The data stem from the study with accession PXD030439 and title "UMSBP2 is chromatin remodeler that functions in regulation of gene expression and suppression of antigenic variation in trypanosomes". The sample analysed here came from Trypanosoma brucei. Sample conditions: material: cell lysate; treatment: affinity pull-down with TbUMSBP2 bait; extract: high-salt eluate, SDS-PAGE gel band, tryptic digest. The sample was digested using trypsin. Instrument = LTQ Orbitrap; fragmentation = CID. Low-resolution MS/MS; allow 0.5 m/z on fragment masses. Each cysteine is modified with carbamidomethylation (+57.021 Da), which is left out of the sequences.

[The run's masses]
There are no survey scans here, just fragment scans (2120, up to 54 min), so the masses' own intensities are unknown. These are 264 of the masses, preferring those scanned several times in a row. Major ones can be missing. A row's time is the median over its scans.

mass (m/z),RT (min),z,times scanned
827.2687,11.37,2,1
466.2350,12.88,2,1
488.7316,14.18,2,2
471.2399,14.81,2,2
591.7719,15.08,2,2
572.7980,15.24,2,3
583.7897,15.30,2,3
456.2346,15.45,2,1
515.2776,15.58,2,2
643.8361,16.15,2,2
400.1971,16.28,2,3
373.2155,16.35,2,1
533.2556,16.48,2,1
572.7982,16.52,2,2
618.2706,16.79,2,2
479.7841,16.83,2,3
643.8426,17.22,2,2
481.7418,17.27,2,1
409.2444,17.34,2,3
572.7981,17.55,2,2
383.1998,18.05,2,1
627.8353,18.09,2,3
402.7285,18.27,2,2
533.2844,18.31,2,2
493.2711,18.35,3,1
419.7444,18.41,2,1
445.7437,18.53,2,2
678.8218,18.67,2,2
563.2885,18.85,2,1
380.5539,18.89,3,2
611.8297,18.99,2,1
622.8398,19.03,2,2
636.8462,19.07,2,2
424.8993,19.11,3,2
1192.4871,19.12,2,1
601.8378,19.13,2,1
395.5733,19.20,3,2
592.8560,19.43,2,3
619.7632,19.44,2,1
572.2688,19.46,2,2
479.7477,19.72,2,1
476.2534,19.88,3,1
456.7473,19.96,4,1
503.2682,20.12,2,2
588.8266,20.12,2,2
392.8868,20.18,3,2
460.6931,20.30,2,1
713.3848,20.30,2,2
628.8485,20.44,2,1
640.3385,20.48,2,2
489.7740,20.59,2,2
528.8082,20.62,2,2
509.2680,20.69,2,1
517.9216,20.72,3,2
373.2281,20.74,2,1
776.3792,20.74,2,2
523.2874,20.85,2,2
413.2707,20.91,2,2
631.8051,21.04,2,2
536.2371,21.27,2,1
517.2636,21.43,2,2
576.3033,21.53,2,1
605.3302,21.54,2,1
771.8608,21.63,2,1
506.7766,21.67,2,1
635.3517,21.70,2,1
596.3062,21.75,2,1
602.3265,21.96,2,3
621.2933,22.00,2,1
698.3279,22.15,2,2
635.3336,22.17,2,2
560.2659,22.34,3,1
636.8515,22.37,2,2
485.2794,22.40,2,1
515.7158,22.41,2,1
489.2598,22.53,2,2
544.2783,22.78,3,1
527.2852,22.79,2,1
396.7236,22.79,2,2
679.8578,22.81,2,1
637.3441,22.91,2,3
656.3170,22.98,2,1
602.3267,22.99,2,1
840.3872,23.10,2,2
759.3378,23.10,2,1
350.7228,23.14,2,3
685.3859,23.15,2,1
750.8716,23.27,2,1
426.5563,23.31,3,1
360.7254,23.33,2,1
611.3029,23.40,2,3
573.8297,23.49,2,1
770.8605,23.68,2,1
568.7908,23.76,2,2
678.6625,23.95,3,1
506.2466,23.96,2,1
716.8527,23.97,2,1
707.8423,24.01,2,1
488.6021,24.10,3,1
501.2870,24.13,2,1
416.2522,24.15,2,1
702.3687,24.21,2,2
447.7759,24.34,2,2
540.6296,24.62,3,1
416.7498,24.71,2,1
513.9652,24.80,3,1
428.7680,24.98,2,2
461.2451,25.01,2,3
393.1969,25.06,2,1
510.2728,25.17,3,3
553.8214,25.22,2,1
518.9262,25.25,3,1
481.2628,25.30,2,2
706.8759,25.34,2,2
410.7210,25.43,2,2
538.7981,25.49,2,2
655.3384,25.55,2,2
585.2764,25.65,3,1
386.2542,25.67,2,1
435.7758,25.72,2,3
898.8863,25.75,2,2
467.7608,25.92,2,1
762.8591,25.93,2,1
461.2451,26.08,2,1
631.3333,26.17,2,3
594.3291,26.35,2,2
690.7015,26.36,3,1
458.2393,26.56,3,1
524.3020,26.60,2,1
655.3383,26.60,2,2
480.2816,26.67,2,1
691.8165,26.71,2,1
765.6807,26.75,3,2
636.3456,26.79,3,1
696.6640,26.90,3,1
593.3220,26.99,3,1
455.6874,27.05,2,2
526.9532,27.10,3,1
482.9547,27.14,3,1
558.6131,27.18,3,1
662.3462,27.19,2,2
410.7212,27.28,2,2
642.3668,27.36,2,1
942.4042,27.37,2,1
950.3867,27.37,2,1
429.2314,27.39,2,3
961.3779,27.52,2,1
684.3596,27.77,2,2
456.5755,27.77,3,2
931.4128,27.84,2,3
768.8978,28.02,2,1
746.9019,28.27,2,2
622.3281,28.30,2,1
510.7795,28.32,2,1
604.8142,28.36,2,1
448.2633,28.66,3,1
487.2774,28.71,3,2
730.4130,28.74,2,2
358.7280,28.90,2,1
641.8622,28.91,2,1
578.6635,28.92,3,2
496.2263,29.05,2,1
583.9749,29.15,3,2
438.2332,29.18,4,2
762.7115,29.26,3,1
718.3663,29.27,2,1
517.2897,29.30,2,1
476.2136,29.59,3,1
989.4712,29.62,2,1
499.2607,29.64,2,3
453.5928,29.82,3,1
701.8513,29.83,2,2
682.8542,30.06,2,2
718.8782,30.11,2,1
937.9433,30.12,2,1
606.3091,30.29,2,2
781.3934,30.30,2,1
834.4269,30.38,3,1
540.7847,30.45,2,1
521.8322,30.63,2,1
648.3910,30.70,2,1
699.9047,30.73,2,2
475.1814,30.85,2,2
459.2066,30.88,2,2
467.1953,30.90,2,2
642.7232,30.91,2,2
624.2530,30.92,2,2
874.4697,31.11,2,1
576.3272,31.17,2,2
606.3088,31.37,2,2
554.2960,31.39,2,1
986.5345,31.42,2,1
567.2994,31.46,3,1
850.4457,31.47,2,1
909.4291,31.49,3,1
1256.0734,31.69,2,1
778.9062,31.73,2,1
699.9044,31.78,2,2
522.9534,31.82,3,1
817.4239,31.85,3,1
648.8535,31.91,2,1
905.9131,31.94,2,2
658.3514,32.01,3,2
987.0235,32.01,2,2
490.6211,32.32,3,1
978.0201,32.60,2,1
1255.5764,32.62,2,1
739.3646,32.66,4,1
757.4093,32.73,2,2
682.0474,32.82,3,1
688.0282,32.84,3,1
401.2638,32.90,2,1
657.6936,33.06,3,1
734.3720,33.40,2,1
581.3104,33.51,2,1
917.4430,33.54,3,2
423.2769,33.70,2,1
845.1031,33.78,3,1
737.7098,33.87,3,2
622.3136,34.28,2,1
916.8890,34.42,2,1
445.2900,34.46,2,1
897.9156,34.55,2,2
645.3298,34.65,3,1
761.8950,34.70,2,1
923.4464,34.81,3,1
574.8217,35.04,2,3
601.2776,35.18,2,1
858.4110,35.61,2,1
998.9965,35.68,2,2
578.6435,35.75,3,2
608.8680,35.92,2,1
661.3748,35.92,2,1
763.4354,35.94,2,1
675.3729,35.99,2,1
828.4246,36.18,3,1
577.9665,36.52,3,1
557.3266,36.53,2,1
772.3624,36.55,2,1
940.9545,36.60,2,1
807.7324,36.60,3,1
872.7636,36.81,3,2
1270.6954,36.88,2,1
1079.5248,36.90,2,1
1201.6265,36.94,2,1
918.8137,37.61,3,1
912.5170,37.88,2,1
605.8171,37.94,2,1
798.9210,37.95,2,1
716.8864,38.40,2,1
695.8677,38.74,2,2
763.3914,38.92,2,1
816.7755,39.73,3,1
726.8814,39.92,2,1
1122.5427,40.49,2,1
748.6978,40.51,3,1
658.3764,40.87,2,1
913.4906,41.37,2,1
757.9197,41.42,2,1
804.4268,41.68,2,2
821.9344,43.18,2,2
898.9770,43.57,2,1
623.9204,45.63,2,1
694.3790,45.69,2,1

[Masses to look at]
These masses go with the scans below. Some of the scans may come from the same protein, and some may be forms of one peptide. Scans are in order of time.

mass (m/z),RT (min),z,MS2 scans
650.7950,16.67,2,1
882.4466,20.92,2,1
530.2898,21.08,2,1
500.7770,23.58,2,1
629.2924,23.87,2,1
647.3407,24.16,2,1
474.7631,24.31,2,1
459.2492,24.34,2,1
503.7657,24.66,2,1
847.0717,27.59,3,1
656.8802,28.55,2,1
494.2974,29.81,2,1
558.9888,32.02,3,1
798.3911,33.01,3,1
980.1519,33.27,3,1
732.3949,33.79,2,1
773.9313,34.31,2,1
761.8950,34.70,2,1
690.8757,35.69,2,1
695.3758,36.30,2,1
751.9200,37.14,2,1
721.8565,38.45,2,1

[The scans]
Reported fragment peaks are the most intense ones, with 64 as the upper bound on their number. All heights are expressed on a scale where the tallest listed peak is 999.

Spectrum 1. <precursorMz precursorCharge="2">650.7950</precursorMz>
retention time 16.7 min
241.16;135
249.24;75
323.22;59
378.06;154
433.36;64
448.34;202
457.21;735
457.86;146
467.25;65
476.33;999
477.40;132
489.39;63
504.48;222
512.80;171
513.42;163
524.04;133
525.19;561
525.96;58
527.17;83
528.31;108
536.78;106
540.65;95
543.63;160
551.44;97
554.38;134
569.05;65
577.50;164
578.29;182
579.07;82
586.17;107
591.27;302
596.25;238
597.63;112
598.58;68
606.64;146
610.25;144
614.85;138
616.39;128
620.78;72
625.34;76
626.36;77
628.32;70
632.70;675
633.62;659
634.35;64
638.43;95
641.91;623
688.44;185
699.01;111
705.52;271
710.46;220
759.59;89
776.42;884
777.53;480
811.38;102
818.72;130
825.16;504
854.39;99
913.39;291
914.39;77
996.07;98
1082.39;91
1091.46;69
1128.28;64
Sequence: [Acetyl]-SEEHANDSTLR [0.99]
Source protein: Uncharacterized protein (Tb04.5D20.460, Q57UT7)
Fragment annotation: 241.16 = b2-H2O | 457.21 = y8²⁺ | 476.33 = y4 | 477.40 = y4 13C | 525.19 = b4 | 578.29 = b5-H2O | 591.27 = y5 | 596.25 = b5 | 641.91 = parent-H2O²⁺ | 688.44 = y6-NH3 | 705.52 = y6 | 710.46 = b6 | 776.42 = y7 | 777.53 = y7 13C | 825.16 = b7 | 913.39 = y8 | 914.39 = y8 13C

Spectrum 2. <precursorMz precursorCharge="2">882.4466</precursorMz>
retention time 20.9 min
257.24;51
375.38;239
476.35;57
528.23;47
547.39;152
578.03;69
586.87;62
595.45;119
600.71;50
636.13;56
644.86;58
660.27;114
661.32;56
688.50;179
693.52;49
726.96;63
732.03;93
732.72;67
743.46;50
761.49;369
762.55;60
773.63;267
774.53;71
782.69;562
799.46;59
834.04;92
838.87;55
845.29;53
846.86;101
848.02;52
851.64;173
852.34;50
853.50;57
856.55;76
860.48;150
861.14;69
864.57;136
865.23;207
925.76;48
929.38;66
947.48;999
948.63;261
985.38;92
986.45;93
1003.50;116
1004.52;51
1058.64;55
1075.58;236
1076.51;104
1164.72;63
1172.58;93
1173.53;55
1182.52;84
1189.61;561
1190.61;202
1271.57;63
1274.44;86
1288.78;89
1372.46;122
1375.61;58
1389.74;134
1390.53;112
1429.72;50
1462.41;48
Sequence: AETSSVNKGETLGDTVR [0.99]
Source protein: aspartate carbamoyltransferase (Tb05.6E7.770, Q57U84)
Fragment annotation: 257.24 = y2-NH3 | 375.38 = y3 | 476.35 = b5 | 547.39 = y5 | 595.45 = y11²⁺ | 644.86 = y12²⁺ | 660.27 = y6 | 688.50 = y13²⁺ | 732.03 = y14²⁺ | 743.46 = y7-H2O | 761.49 = y7 | 762.55 = y7 13C | 773.63 = y15-H2O²⁺ | 782.69 = y15²⁺ | 799.46 = b8-H2O | 846.86 = y16²⁺ | 856.55 = b9-H2O | 929.38 = y9-H2O | 947.48 = y9 | 948.63 = y9 13C | 985.38 = b10-H2O | 986.45 = b10-NH3 | 1003.50 = b10 | 1004.52 = b10 13C | 1058.64 = y10-NH3 | 1075.58 = y10 | 1076.51 = y10 13C | 1172.58 = y11-NH3 | 1173.53 = y11-NH3 13C | 1189.61 = y11 | 1190.61 = y11 13C | 1271.57 = y12-NH3 | 1274.44 = b13 | 1288.78 = y12 | 1375.61 = y13 | 1389.74 = b14

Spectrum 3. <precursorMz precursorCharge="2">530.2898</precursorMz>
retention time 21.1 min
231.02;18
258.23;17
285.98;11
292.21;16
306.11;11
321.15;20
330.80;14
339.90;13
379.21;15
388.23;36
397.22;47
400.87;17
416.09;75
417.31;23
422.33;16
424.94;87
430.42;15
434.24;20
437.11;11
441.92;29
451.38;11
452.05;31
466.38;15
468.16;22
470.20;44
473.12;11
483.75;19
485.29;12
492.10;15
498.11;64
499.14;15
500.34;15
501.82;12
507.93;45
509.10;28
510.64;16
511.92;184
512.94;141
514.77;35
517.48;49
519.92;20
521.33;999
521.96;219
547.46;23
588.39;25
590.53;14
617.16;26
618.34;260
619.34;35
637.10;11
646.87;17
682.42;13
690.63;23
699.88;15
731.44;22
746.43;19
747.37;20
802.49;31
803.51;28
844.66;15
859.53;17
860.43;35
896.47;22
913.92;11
Sequence: QEAITEAVAK [0.85]; or another sequence or form [0.15]
Source protein: aspartate carbamoyltransferase (Tb05.6E7.770, Q57U84)
Fragment annotation: 388.23 = y4 | 521.33 = parent-H2O²⁺ | 618.34 = y6 | 619.34 = y6 13C | 731.44 = y7 | 802.49 = y8 | 896.47 = b9-NH3

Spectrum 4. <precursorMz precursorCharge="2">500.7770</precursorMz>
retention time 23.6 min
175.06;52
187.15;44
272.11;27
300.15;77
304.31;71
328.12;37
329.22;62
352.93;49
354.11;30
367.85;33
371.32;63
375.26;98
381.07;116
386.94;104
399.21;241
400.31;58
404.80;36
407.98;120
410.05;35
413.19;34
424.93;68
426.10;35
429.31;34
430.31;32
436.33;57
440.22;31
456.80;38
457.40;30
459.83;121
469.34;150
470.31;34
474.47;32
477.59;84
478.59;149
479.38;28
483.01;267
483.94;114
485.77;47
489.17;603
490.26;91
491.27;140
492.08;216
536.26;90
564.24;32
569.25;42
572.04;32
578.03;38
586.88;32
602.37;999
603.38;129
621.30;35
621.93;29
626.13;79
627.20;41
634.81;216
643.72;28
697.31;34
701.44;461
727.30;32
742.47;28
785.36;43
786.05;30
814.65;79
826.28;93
Sequence: ADIVINAER [0.99]
Source protein: aspartate carbamoyltransferase (Tb05.6E7.770, Q57U84)
Fragment annotation: 175.06 = y1 | 187.15 = b2 | 272.11 = a3 | 300.15 = b3 | 304.31 = y2 | 375.26 = y3 | 399.21 = b4 | 400.31 = b4 13C | 407.98 = y7²⁺ | 489.17 = y4 | 490.26 = y4 13C | 492.08 = parent-H2O²⁺ | 602.37 = y5 | 603.38 = y5 13C | 697.31 = b7 | 701.44 = y6 | 826.28 = b8

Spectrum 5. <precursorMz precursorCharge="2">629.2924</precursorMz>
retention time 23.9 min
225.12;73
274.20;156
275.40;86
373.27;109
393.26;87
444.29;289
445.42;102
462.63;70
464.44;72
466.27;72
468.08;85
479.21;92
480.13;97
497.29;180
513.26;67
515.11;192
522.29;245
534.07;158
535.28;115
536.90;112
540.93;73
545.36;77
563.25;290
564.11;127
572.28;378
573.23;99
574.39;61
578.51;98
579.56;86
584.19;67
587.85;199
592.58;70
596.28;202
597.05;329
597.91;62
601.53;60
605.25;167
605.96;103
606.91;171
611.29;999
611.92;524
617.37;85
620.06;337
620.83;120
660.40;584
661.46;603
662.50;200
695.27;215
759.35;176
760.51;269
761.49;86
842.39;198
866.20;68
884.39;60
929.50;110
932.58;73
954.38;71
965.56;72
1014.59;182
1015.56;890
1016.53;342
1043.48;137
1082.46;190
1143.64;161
Sequence: TLNSFCAAM[Oxidation]AR [0.90]
Source protein: aspartate carbamoyltransferase (Tb05.6E7.770, Q57U84)
Fragment annotation: 393.26 = y3 | 464.44 = y4 | 513.26 = y9-H2O²⁺ | 522.29 = y9²⁺ | 545.36 = b5-H2O | 563.25 = b5 | 564.11 = b5 13C | 620.06 = parent-H2O²⁺ | 695.27 = y6 | 842.39 = y7 | 929.50 = y8 | 1043.48 = y9

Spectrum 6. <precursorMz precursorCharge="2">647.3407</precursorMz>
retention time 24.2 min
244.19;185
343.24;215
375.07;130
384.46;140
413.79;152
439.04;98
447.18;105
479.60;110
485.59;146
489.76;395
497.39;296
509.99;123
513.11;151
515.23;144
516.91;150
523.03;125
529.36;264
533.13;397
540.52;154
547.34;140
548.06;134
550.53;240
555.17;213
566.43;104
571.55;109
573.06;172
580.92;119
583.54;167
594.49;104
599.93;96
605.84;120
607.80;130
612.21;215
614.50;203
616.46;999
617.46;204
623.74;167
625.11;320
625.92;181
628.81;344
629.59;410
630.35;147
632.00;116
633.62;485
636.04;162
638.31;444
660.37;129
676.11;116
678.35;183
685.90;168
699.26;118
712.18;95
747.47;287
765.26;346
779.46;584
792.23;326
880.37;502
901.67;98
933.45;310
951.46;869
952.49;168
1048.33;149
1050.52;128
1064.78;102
Sequence: SGVVATYSPGEVK [0.99]
Source protein: Uncharacterized protein (Tb03.30P12.900, Q57ZB3)
Fragment annotation: 244.19 = b3 | 343.24 = b4 | 497.39 = b6-H2O | 515.23 = b6 | 529.36 = y5 | 616.46 = y6 | 617.46 = y6 13C | 638.31 = parent-H2O²⁺ | 660.37 = b7-H2O | 678.35 = b7 | 747.47 = b8-H2O | 779.46 = y7 | 880.37 = y8 | 951.46 = y9 | 952.49 = y9 13C | 1050.52 = y10

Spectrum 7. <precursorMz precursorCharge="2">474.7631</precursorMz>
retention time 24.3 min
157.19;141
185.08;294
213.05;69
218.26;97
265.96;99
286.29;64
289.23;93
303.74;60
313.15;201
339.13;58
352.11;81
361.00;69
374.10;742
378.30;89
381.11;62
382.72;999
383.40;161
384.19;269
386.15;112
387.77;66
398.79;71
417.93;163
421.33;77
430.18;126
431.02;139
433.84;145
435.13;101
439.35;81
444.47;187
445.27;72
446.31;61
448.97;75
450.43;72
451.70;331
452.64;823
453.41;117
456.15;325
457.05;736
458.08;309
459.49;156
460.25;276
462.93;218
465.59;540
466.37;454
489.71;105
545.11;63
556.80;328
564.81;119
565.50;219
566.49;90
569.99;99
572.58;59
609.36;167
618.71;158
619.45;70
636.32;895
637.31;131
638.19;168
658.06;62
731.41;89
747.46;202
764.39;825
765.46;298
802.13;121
Sequence: ALQAFEAAK [0.99]
Source protein: aspartate carbamoyltransferase (Tb05.6E7.770, Q57U84)
Fragment annotation: 157.19 = a2 | 185.08 = b2 | 218.26 = y2 | 289.23 = y3 | 313.15 = b3 | 382.72 = y7²⁺ | 384.19 = b4 | 439.35 = y8²⁺ | 465.59 = parent-H2O²⁺ | 636.32 = y6 | 637.31 = y6 13C | 731.41 = b7 | 764.39 = y7 | 765.46 = y7 13C

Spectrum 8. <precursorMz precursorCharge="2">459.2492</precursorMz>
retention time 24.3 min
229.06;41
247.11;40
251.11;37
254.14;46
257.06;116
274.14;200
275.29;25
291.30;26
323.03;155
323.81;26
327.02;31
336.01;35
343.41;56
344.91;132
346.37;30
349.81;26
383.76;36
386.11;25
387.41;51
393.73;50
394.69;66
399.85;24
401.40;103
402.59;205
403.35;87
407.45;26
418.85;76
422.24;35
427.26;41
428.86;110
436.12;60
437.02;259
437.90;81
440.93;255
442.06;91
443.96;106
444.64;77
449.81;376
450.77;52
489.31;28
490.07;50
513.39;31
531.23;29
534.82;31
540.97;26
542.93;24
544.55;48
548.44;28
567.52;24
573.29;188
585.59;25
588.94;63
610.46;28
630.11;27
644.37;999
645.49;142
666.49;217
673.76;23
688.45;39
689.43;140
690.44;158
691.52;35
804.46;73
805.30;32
Sequence: ICAGEVLR [0.99]
Source protein: aspartate carbamoyltransferase (Tb05.6E7.770, Q57U84)
Fragment annotation: 274.14 = b2 | 323.03 = y6²⁺ | 387.41 = y3 | 449.81 = parent-H2O²⁺ | 531.23 = b5 | 573.29 = y5 | 644.37 = y6 | 645.49 = y6 13C | 804.46 = y7 | 805.30 = y7 13C

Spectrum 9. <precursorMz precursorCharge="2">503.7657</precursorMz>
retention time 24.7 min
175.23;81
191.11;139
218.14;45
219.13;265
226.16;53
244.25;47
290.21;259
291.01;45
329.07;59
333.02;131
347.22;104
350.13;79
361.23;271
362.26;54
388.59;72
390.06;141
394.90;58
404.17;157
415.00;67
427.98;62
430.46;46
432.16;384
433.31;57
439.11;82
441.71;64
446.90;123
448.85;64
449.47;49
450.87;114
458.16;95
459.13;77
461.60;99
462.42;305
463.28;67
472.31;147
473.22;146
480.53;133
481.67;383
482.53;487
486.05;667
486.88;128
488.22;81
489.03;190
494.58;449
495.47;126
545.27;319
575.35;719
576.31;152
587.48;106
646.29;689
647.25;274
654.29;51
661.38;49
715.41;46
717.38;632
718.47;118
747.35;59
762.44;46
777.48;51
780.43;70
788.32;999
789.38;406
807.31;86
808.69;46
Sequence: FAAAALDEAK [0.99]
Source protein: aspartate carbamoyltransferase (Tb05.6E7.770, Q57U84)
Fragment annotation: 191.11 = a2 | 218.14 = y2 | 219.13 = b2 | 290.21 = b3 | 347.22 = y3 | 361.23 = b4 | 362.26 = b4 13C | 394.90 = y8²⁺ | 432.16 = b5 | 433.31 = b5 13C | 462.42 = y4 | 463.28 = y4 13C | 494.58 = parent-H2O²⁺ | 545.27 = b6 | 575.35 = y5 | 576.31 = y5 13C | 646.29 = y6 | 647.25 = y6 13C | 717.38 = y7 | 718.47 = y7 13C | 788.32 = y8

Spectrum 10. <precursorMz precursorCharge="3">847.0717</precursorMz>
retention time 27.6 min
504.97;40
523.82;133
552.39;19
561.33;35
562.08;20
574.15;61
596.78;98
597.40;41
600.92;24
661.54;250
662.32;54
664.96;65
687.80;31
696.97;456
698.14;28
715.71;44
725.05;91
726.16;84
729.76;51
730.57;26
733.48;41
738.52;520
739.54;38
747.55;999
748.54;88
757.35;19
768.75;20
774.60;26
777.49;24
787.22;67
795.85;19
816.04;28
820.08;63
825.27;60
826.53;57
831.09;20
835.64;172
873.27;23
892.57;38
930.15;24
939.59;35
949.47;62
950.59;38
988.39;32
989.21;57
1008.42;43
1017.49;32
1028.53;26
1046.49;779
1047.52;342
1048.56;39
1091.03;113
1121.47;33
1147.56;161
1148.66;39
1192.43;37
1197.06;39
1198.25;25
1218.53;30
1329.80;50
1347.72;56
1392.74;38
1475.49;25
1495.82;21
Sequence: SIEM[Oxidation]HHEQLAEATPGDNVGFNVK [0.98]
Source protein: Elongation factor 1-alpha 1 (TEF1, P86934)
Fragment annotation: 523.82 = y10²⁺ | 596.78 = b10²⁺ | 661.54 = b11²⁺ | 696.97 = b12²⁺ | 738.52 = b13-H2O²⁺ | 747.55 = b13²⁺ | 777.49 = y7 | 892.57 = y8 | 949.47 = y9 | 950.59 = y9 13C | 1008.42 = b8 | 1028.53 = y10-H2O | 1046.49 = y10 | 1047.52 = y10 13C | 1121.47 = b9 | 1147.56 = y11 or b21²⁺ | 1192.43 = b10 | 1197.06 = b22²⁺ | 1218.53 = y12 | 1347.72 = y13 | 1392.74 = b12

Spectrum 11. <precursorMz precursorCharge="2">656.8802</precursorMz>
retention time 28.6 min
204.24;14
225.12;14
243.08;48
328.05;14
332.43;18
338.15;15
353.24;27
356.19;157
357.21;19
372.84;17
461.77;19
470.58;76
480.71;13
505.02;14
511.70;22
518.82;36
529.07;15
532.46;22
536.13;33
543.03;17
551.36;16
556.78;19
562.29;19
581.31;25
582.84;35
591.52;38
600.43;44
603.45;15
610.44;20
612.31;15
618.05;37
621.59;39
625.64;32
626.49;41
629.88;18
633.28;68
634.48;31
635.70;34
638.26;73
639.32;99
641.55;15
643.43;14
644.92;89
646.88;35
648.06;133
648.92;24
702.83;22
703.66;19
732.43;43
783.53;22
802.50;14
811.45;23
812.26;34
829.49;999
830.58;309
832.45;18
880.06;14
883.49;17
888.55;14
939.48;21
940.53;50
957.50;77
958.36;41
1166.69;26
Sequence: [Acetyl]-AELQPVTSLKGK [0.99]
Source protein: aspartate carbamoyltransferase (Tb05.6E7.770, Q57U84)
Fragment annotation: 243.08 = b2 | 356.19 = b3 | 357.21 = b3 13C | 532.46 = y5 | 581.31 = b5 | 600.43 = y11²⁺ | 633.28 = y6 | 634.48 = y6 13C | 648.06 = parent-H2O²⁺ | 732.43 = y7 | 811.45 = y8-H2O | 829.49 = y8 | 830.58 = y8 13C | 939.48 = y9-H2O | 940.53 = y9-NH3 | 957.50 = y9 | 958.36 = y9 13C | 1166.69 = b11

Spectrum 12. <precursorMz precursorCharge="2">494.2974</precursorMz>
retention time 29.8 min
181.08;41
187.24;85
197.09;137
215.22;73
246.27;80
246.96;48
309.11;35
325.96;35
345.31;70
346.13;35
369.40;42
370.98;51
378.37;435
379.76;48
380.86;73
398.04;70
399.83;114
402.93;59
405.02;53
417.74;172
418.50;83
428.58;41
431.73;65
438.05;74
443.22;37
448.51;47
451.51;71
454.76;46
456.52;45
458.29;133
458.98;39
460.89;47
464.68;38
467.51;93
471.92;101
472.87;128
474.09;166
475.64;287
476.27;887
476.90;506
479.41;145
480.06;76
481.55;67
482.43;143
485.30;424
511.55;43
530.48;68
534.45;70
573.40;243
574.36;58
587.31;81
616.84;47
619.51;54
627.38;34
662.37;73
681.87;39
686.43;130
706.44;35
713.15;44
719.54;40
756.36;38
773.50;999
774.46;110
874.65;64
Sequence: ITSLDLVAR [0.99]
Source protein: JAB1/MPN/MOV34 metalloenzyme domain-containing protein (Tb03.30P12.280, Q57ZE3)
Fragment annotation: 187.24 = a2 | 197.09 = b2-H2O | 215.22 = b2 | 246.27 = y2 | 345.31 = y3 | 378.37 = y7-H2O²⁺ | 458.29 = y4 | 485.30 = parent-H2O²⁺ | 573.40 = y5 | 574.36 = y5 13C | 686.43 = y6 | 773.50 = y7 | 774.46 = y7 13C

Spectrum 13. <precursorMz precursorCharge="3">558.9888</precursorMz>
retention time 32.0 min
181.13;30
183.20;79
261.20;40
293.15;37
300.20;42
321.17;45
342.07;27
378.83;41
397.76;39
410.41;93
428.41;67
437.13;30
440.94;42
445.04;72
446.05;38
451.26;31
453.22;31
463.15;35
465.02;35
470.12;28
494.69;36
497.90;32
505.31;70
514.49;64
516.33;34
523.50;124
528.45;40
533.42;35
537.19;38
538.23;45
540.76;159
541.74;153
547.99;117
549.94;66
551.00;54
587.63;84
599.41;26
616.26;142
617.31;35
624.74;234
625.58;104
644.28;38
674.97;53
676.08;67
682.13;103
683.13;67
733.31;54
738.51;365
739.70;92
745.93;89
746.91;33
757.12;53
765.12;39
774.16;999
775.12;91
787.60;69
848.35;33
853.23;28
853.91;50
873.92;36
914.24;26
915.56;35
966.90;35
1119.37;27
Sequence: KAIDLFNEKEVLGAK [0.99]
Source protein: RNA-binding protein (Tb11.01.5590, Q382D5)
Fragment annotation: 183.20 = b2-NH3 | 410.41 = b4-H2O | 428.41 = b4 | 523.50 = b5-H2O | 616.26 = y6 or y11-NH3²⁺ | 624.74 = y11²⁺ | 682.13 = y12²⁺ | 738.51 = y13²⁺ | 774.16 = y14²⁺

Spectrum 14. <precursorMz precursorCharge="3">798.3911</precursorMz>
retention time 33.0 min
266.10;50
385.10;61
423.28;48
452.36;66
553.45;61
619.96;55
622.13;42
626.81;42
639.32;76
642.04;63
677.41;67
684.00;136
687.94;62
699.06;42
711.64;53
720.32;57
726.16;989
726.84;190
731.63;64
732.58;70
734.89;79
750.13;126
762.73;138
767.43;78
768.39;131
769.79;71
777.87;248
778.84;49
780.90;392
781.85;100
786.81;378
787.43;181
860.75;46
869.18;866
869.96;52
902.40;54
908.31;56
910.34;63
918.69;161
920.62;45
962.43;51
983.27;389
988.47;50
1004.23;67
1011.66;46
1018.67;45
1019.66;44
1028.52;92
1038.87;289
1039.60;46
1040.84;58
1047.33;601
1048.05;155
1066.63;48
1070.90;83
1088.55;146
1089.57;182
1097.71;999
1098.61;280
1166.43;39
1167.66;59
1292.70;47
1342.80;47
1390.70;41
Sequence: AQTQEVPDELRDTLAYTDEAK [0.98]
Source protein: DUF4201 domain-containing protein (Tb11.02.0210, Q386P9)
Fragment annotation: 639.32 = b6-H2O | 642.04 = y11²⁺ | 726.16 = y6 | 762.73 = y13²⁺ | 869.18 = y15²⁺ | 910.34 = y8 | 918.69 = y16²⁺ | 983.27 = y17²⁺ | 1011.66 = y9 | 1047.33 = y18²⁺ | 1088.55 = b19²⁺ or y19-H2O²⁺ | 1097.71 = y19²⁺

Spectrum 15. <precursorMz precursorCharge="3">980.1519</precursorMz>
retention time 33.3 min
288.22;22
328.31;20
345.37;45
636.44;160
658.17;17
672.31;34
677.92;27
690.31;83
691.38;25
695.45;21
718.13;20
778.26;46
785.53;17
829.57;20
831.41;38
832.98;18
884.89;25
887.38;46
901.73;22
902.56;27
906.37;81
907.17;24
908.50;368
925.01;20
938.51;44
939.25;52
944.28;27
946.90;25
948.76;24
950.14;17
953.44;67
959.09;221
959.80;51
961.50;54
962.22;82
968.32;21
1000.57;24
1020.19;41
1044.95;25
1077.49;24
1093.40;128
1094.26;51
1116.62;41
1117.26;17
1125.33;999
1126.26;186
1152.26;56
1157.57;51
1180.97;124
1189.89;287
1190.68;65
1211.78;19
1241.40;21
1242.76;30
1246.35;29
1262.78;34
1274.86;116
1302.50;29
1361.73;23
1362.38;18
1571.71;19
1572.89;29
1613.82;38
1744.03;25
Sequence: no confident match

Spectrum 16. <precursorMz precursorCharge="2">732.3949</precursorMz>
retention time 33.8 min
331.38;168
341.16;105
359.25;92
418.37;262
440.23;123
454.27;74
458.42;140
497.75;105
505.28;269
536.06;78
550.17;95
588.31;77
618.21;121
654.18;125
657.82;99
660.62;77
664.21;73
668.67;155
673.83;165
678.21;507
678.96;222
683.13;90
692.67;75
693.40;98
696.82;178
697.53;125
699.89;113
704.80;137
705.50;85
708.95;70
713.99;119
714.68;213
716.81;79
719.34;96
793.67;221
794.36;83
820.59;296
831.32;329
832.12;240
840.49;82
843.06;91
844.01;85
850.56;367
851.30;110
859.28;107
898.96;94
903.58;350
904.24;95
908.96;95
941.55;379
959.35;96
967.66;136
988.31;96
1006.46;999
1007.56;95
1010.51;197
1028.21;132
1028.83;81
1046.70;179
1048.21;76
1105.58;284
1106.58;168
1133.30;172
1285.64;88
Sequence: TSGLVWTITSSPSK [0.99]
Source protein: Uncharacterized protein (Tb04.5D20.460, Q57UT7)
Fragment annotation: 331.38 = y3 | 341.16 = b4-H2O | 359.25 = b4 | 418.37 = y4 | 440.23 = b5-H2O | 458.42 = b5 | 505.28 = y5 | 588.31 = y6-H2O | 719.34 = y7 | 820.59 = y8 | 840.49 = b8-H2O | 941.55 = b9-H2O | 1006.46 = y9 | 1007.56 = y9 13C | 1046.70 = b10 | 1105.58 = y10 | 1106.58 = y10 13C

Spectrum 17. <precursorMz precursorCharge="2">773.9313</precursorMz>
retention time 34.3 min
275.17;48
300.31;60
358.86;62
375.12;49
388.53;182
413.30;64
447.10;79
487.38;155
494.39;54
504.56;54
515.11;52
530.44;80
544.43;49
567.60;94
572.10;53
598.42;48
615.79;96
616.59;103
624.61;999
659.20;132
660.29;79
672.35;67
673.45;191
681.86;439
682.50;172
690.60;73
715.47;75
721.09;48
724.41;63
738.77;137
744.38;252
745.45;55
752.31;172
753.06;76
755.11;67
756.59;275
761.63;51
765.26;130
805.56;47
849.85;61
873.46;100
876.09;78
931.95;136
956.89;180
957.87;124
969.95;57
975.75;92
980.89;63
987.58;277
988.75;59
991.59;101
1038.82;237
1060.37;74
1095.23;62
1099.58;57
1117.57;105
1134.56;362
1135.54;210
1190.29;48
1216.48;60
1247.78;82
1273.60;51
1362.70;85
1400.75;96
Against scan 13, the neutral mass is about 128.10 Da lighter. Shared peaks include that scan's y11²⁺, y12²⁺ and y13²⁺. Shifted by that mass: that scan's b4 to 300.31 (b3 here).
Sequence: AIDLFNEKEVLGAK [0.99]
Source protein: RNA-binding protein (Tb11.01.5590, Q382D5)
Fragment annotation: 275.17 = y3 | 300.31 = b3 | 388.53 = y4 | 413.30 = b4 | 487.38 = y5 | 494.39 = y9²⁺ | 598.42 = y6-H2O | 616.59 = y6 | 624.61 = y11²⁺ | 681.86 = y12²⁺ | 738.77 = y13²⁺ | 744.38 = y7 | 745.45 = y7 13C | 765.26 = parent-H2O²⁺ | 873.46 = y8 | 987.58 = y9 | 988.75 = y9 13C | 1060.37 = b9 | 1117.57 = y10-NH3 | 1134.56 = y10 | 1135.54 = y10 13C | 1247.78 = y11 | 1362.70 = y12 | 1400.75 = b13

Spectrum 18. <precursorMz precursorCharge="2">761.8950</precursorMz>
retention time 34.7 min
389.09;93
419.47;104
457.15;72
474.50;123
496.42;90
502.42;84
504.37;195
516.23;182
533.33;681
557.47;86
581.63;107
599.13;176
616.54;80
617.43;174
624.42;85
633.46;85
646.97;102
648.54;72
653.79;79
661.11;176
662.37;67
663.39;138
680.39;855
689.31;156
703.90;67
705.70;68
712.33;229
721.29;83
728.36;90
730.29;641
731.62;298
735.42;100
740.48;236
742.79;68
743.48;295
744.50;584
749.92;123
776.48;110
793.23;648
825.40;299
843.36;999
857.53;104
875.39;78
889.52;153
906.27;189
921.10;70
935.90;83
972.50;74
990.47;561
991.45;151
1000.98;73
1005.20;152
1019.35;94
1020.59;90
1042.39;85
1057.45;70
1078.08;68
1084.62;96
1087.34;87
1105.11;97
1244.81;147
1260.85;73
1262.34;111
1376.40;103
Sequence: SDTAEIILFNTGNK [0.99]
Source protein: Amino acid transporter, putative (Tb08.28A12.320, Q57WK0)
Fragment annotation: 504.37 = b5 | 516.23 = y5-NH3 | 533.33 = y5 | 599.13 = b6-H2O | 617.43 = b6 | 661.11 = y12²⁺ | 662.37 = y6-H2O | 680.39 = y6 | 712.33 = b7-H2O | 730.29 = b7 | 793.23 = y7 | 825.40 = b8-H2O | 843.36 = b8 | 889.52 = y8-NH3 | 906.27 = y8 | 972.50 = b9-H2O | 990.47 = b9 | 991.45 = b9 13C | 1019.35 = y9

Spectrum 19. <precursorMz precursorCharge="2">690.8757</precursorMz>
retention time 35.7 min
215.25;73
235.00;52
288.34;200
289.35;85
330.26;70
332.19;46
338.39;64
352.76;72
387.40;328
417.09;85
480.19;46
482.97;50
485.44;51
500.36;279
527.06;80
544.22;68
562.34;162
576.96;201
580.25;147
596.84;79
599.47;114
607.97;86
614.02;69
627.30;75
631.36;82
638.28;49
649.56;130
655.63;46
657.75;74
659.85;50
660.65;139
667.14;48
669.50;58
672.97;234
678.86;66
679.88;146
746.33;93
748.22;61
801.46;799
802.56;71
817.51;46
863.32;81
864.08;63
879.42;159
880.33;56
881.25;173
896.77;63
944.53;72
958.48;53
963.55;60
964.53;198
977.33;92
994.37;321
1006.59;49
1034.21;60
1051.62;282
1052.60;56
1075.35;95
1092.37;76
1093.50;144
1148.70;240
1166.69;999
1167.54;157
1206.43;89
Sequence: TLDSYSDVLVLR [0.99]
Source protein: aspartate carbamoyltransferase (Tb05.6E7.770, Q57U84)
Fragment annotation: 215.25 = b2 | 288.34 = y2 | 330.26 = b3 | 387.40 = y3 | 417.09 = b4 | 482.97 = y8²⁺ | 500.36 = y4 | 562.34 = b5-H2O | 580.25 = b5 | 599.47 = y5 | 631.36 = y11-H2O²⁺ | 667.14 = b6 | 801.46 = y7 | 802.56 = y7 13C | 863.32 = b8-H2O | 881.25 = b8 | 964.53 = y8 | 994.37 = b9 | 1051.62 = y9 | 1052.60 = y9 13C | 1093.50 = b10 | 1166.69 = y10 | 1167.54 = y10 13C | 1206.43 = b11

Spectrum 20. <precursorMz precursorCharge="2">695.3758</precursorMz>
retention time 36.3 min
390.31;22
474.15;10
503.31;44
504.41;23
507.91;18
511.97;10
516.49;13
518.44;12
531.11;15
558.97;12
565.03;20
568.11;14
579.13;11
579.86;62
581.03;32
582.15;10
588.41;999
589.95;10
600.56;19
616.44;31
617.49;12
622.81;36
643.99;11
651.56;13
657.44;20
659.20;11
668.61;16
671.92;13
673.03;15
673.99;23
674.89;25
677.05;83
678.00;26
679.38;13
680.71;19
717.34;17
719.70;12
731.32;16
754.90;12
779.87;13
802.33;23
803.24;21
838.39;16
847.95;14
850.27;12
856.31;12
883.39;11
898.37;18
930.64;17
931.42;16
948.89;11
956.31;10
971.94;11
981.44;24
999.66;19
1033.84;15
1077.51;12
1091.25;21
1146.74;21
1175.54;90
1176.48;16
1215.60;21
Sequence: TLPFEANTDLLR [0.99]
Source protein: CAF17 C-terminal domain-containing protein (Tb08.30K1.220, D6XM32)
Fragment annotation: 588.41 = b5 or y10²⁺ | 802.33 = y7 | 1175.54 = y10 | 1176.48 = y10 13C | 1215.60 = b11

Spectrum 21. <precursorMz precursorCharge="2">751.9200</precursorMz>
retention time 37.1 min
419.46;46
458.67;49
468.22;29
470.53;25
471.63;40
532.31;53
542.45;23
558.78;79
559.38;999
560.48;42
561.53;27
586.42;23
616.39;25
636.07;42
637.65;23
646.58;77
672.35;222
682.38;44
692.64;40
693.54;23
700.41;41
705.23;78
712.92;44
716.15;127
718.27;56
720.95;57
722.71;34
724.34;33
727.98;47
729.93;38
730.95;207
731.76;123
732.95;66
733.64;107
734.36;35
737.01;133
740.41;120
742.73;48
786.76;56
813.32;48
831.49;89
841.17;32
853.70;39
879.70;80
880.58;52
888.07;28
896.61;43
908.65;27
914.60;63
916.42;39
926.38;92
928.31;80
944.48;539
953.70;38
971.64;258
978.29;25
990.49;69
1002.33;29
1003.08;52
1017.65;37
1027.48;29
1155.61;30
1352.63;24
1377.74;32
Sequence: LSM[Oxidation]ALGELIPLSSR [0.99]
Source protein: Uncharacterized protein (Tb04.5D20.460, Q57UT7)
Fragment annotation: 532.31 = b5 | 559.38 = y5 | 560.48 = y5 13C | 672.35 = y6 | 700.41 = b7-H2O | 831.49 = b8 | 896.61 = y8-H2O | 914.60 = y8 | 944.48 = b9 | 971.64 = y9

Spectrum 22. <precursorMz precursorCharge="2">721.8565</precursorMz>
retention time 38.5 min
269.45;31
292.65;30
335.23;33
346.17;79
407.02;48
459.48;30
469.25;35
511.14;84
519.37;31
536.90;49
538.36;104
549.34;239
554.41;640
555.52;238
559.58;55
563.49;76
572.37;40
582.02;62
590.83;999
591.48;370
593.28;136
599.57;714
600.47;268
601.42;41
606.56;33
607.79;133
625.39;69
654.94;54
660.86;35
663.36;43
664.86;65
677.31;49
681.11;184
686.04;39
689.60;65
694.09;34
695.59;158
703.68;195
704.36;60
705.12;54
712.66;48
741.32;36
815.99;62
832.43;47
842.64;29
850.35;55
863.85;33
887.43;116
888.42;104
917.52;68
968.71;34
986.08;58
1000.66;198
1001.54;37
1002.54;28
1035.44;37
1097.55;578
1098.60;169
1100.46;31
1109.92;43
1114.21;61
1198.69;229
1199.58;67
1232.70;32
Sequence: IMTPLFFEDSSR [0.99]
Source protein: aspartate carbamoyltransferase (Tb05.6E7.770, Q57U84)
Fragment annotation: 346.17 = b3 | 538.36 = b5-H2O | 549.34 = y9²⁺ | 590.83 = y10-H2O²⁺ | 593.28 = y5 | 599.57 = y10²⁺ | 832.43 = b7-H2O | 850.35 = b7 | 887.43 = y7 | 1000.66 = y8 | 1001.54 = y8 13C | 1097.55 = y9 | 1098.60 = y9 13C | 1198.69 = y10 | 1199.58 = y10 13C

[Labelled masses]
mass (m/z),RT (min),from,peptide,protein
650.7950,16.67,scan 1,[Acetyl]-SEEHANDSTLR,Tb04.5D20.460
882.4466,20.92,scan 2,AETSSVNKGETLGDTVR,Tb05.6E7.770
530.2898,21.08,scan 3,QEAITEAVAK,Tb05.6E7.770
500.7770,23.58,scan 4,ADIVINAER,Tb05.6E7.770
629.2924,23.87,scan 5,TLNSFCAAM[Oxidation]AR,Tb05.6E7.770
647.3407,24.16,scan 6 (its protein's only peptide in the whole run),SGVVATYSPGEVK,Tb03.30P12.900 (rests on one peptide)
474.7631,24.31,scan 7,ALQAFEAAK,Tb05.6E7.770
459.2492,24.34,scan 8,ICAGEVLR,Tb05.6E7.770
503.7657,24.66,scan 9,FAAAALDEAK,Tb05.6E7.770
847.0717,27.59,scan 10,SIEM[Oxidation]HHEQLAEATPGDNVGFNVK,TEF1
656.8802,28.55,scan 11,[Acetyl]-AELQPVTSLKGK,Tb05.6E7.770
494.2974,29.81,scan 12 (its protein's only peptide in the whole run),ITSLDLVAR,Tb03.30P12.280 (rests on one peptide)
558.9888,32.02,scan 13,KAIDLFNEKEVLGAK,RNA-binding protein (Q382D5)
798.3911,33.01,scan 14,AQTQEVPDELRDTLAYTDEAK,DUF4201 domain-containing protein (Q386P9)
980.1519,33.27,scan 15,unknown,-
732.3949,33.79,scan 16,TSGLVWTITSSPSK,Tb04.5D20.460
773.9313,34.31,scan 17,AIDLFNEKEVLGAK,RNA-binding protein (Q382D5)
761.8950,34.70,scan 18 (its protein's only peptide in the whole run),SDTAEIILFNTGNK,Tb08.28A12.320 (rests on one peptide)
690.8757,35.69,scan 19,TLDSYSDVLVLR,Tb05.6E7.770
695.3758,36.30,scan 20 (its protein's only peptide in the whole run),TLPFEANTDLLR,Tb08.30K1.220 (rests on one peptide)
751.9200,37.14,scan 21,LSM[Oxidation]ALGELIPLSSR,Tb04.5D20.460
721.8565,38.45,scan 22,IMTPLFFEDSSR,Tb05.6E7.770

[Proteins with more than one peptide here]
- Scans 1, 16 and 21: 3 peptides of Uncharacterized protein (Tb04.5D20.460, Q57UT7). These scans cover residues 2-12, 253-266 and 270-283 of its 333 residues.
- Scans 2, 3, 4, 5, 7, 8, 9, 11, 19 and 22: 10 peptides of aspartate carbamoyltransferase (Tb05.6E7.770, Q57U84). These scans cover residues 2-13, 40-47, 53-75, 85-113, 117-126 and 248-275 of its 327 residues.
- Scans 13 and 17: 2 peptides of RNA-binding protein (Tb11.01.5590, Q382D5). These scans cover residues 123-137 of its 279 residues.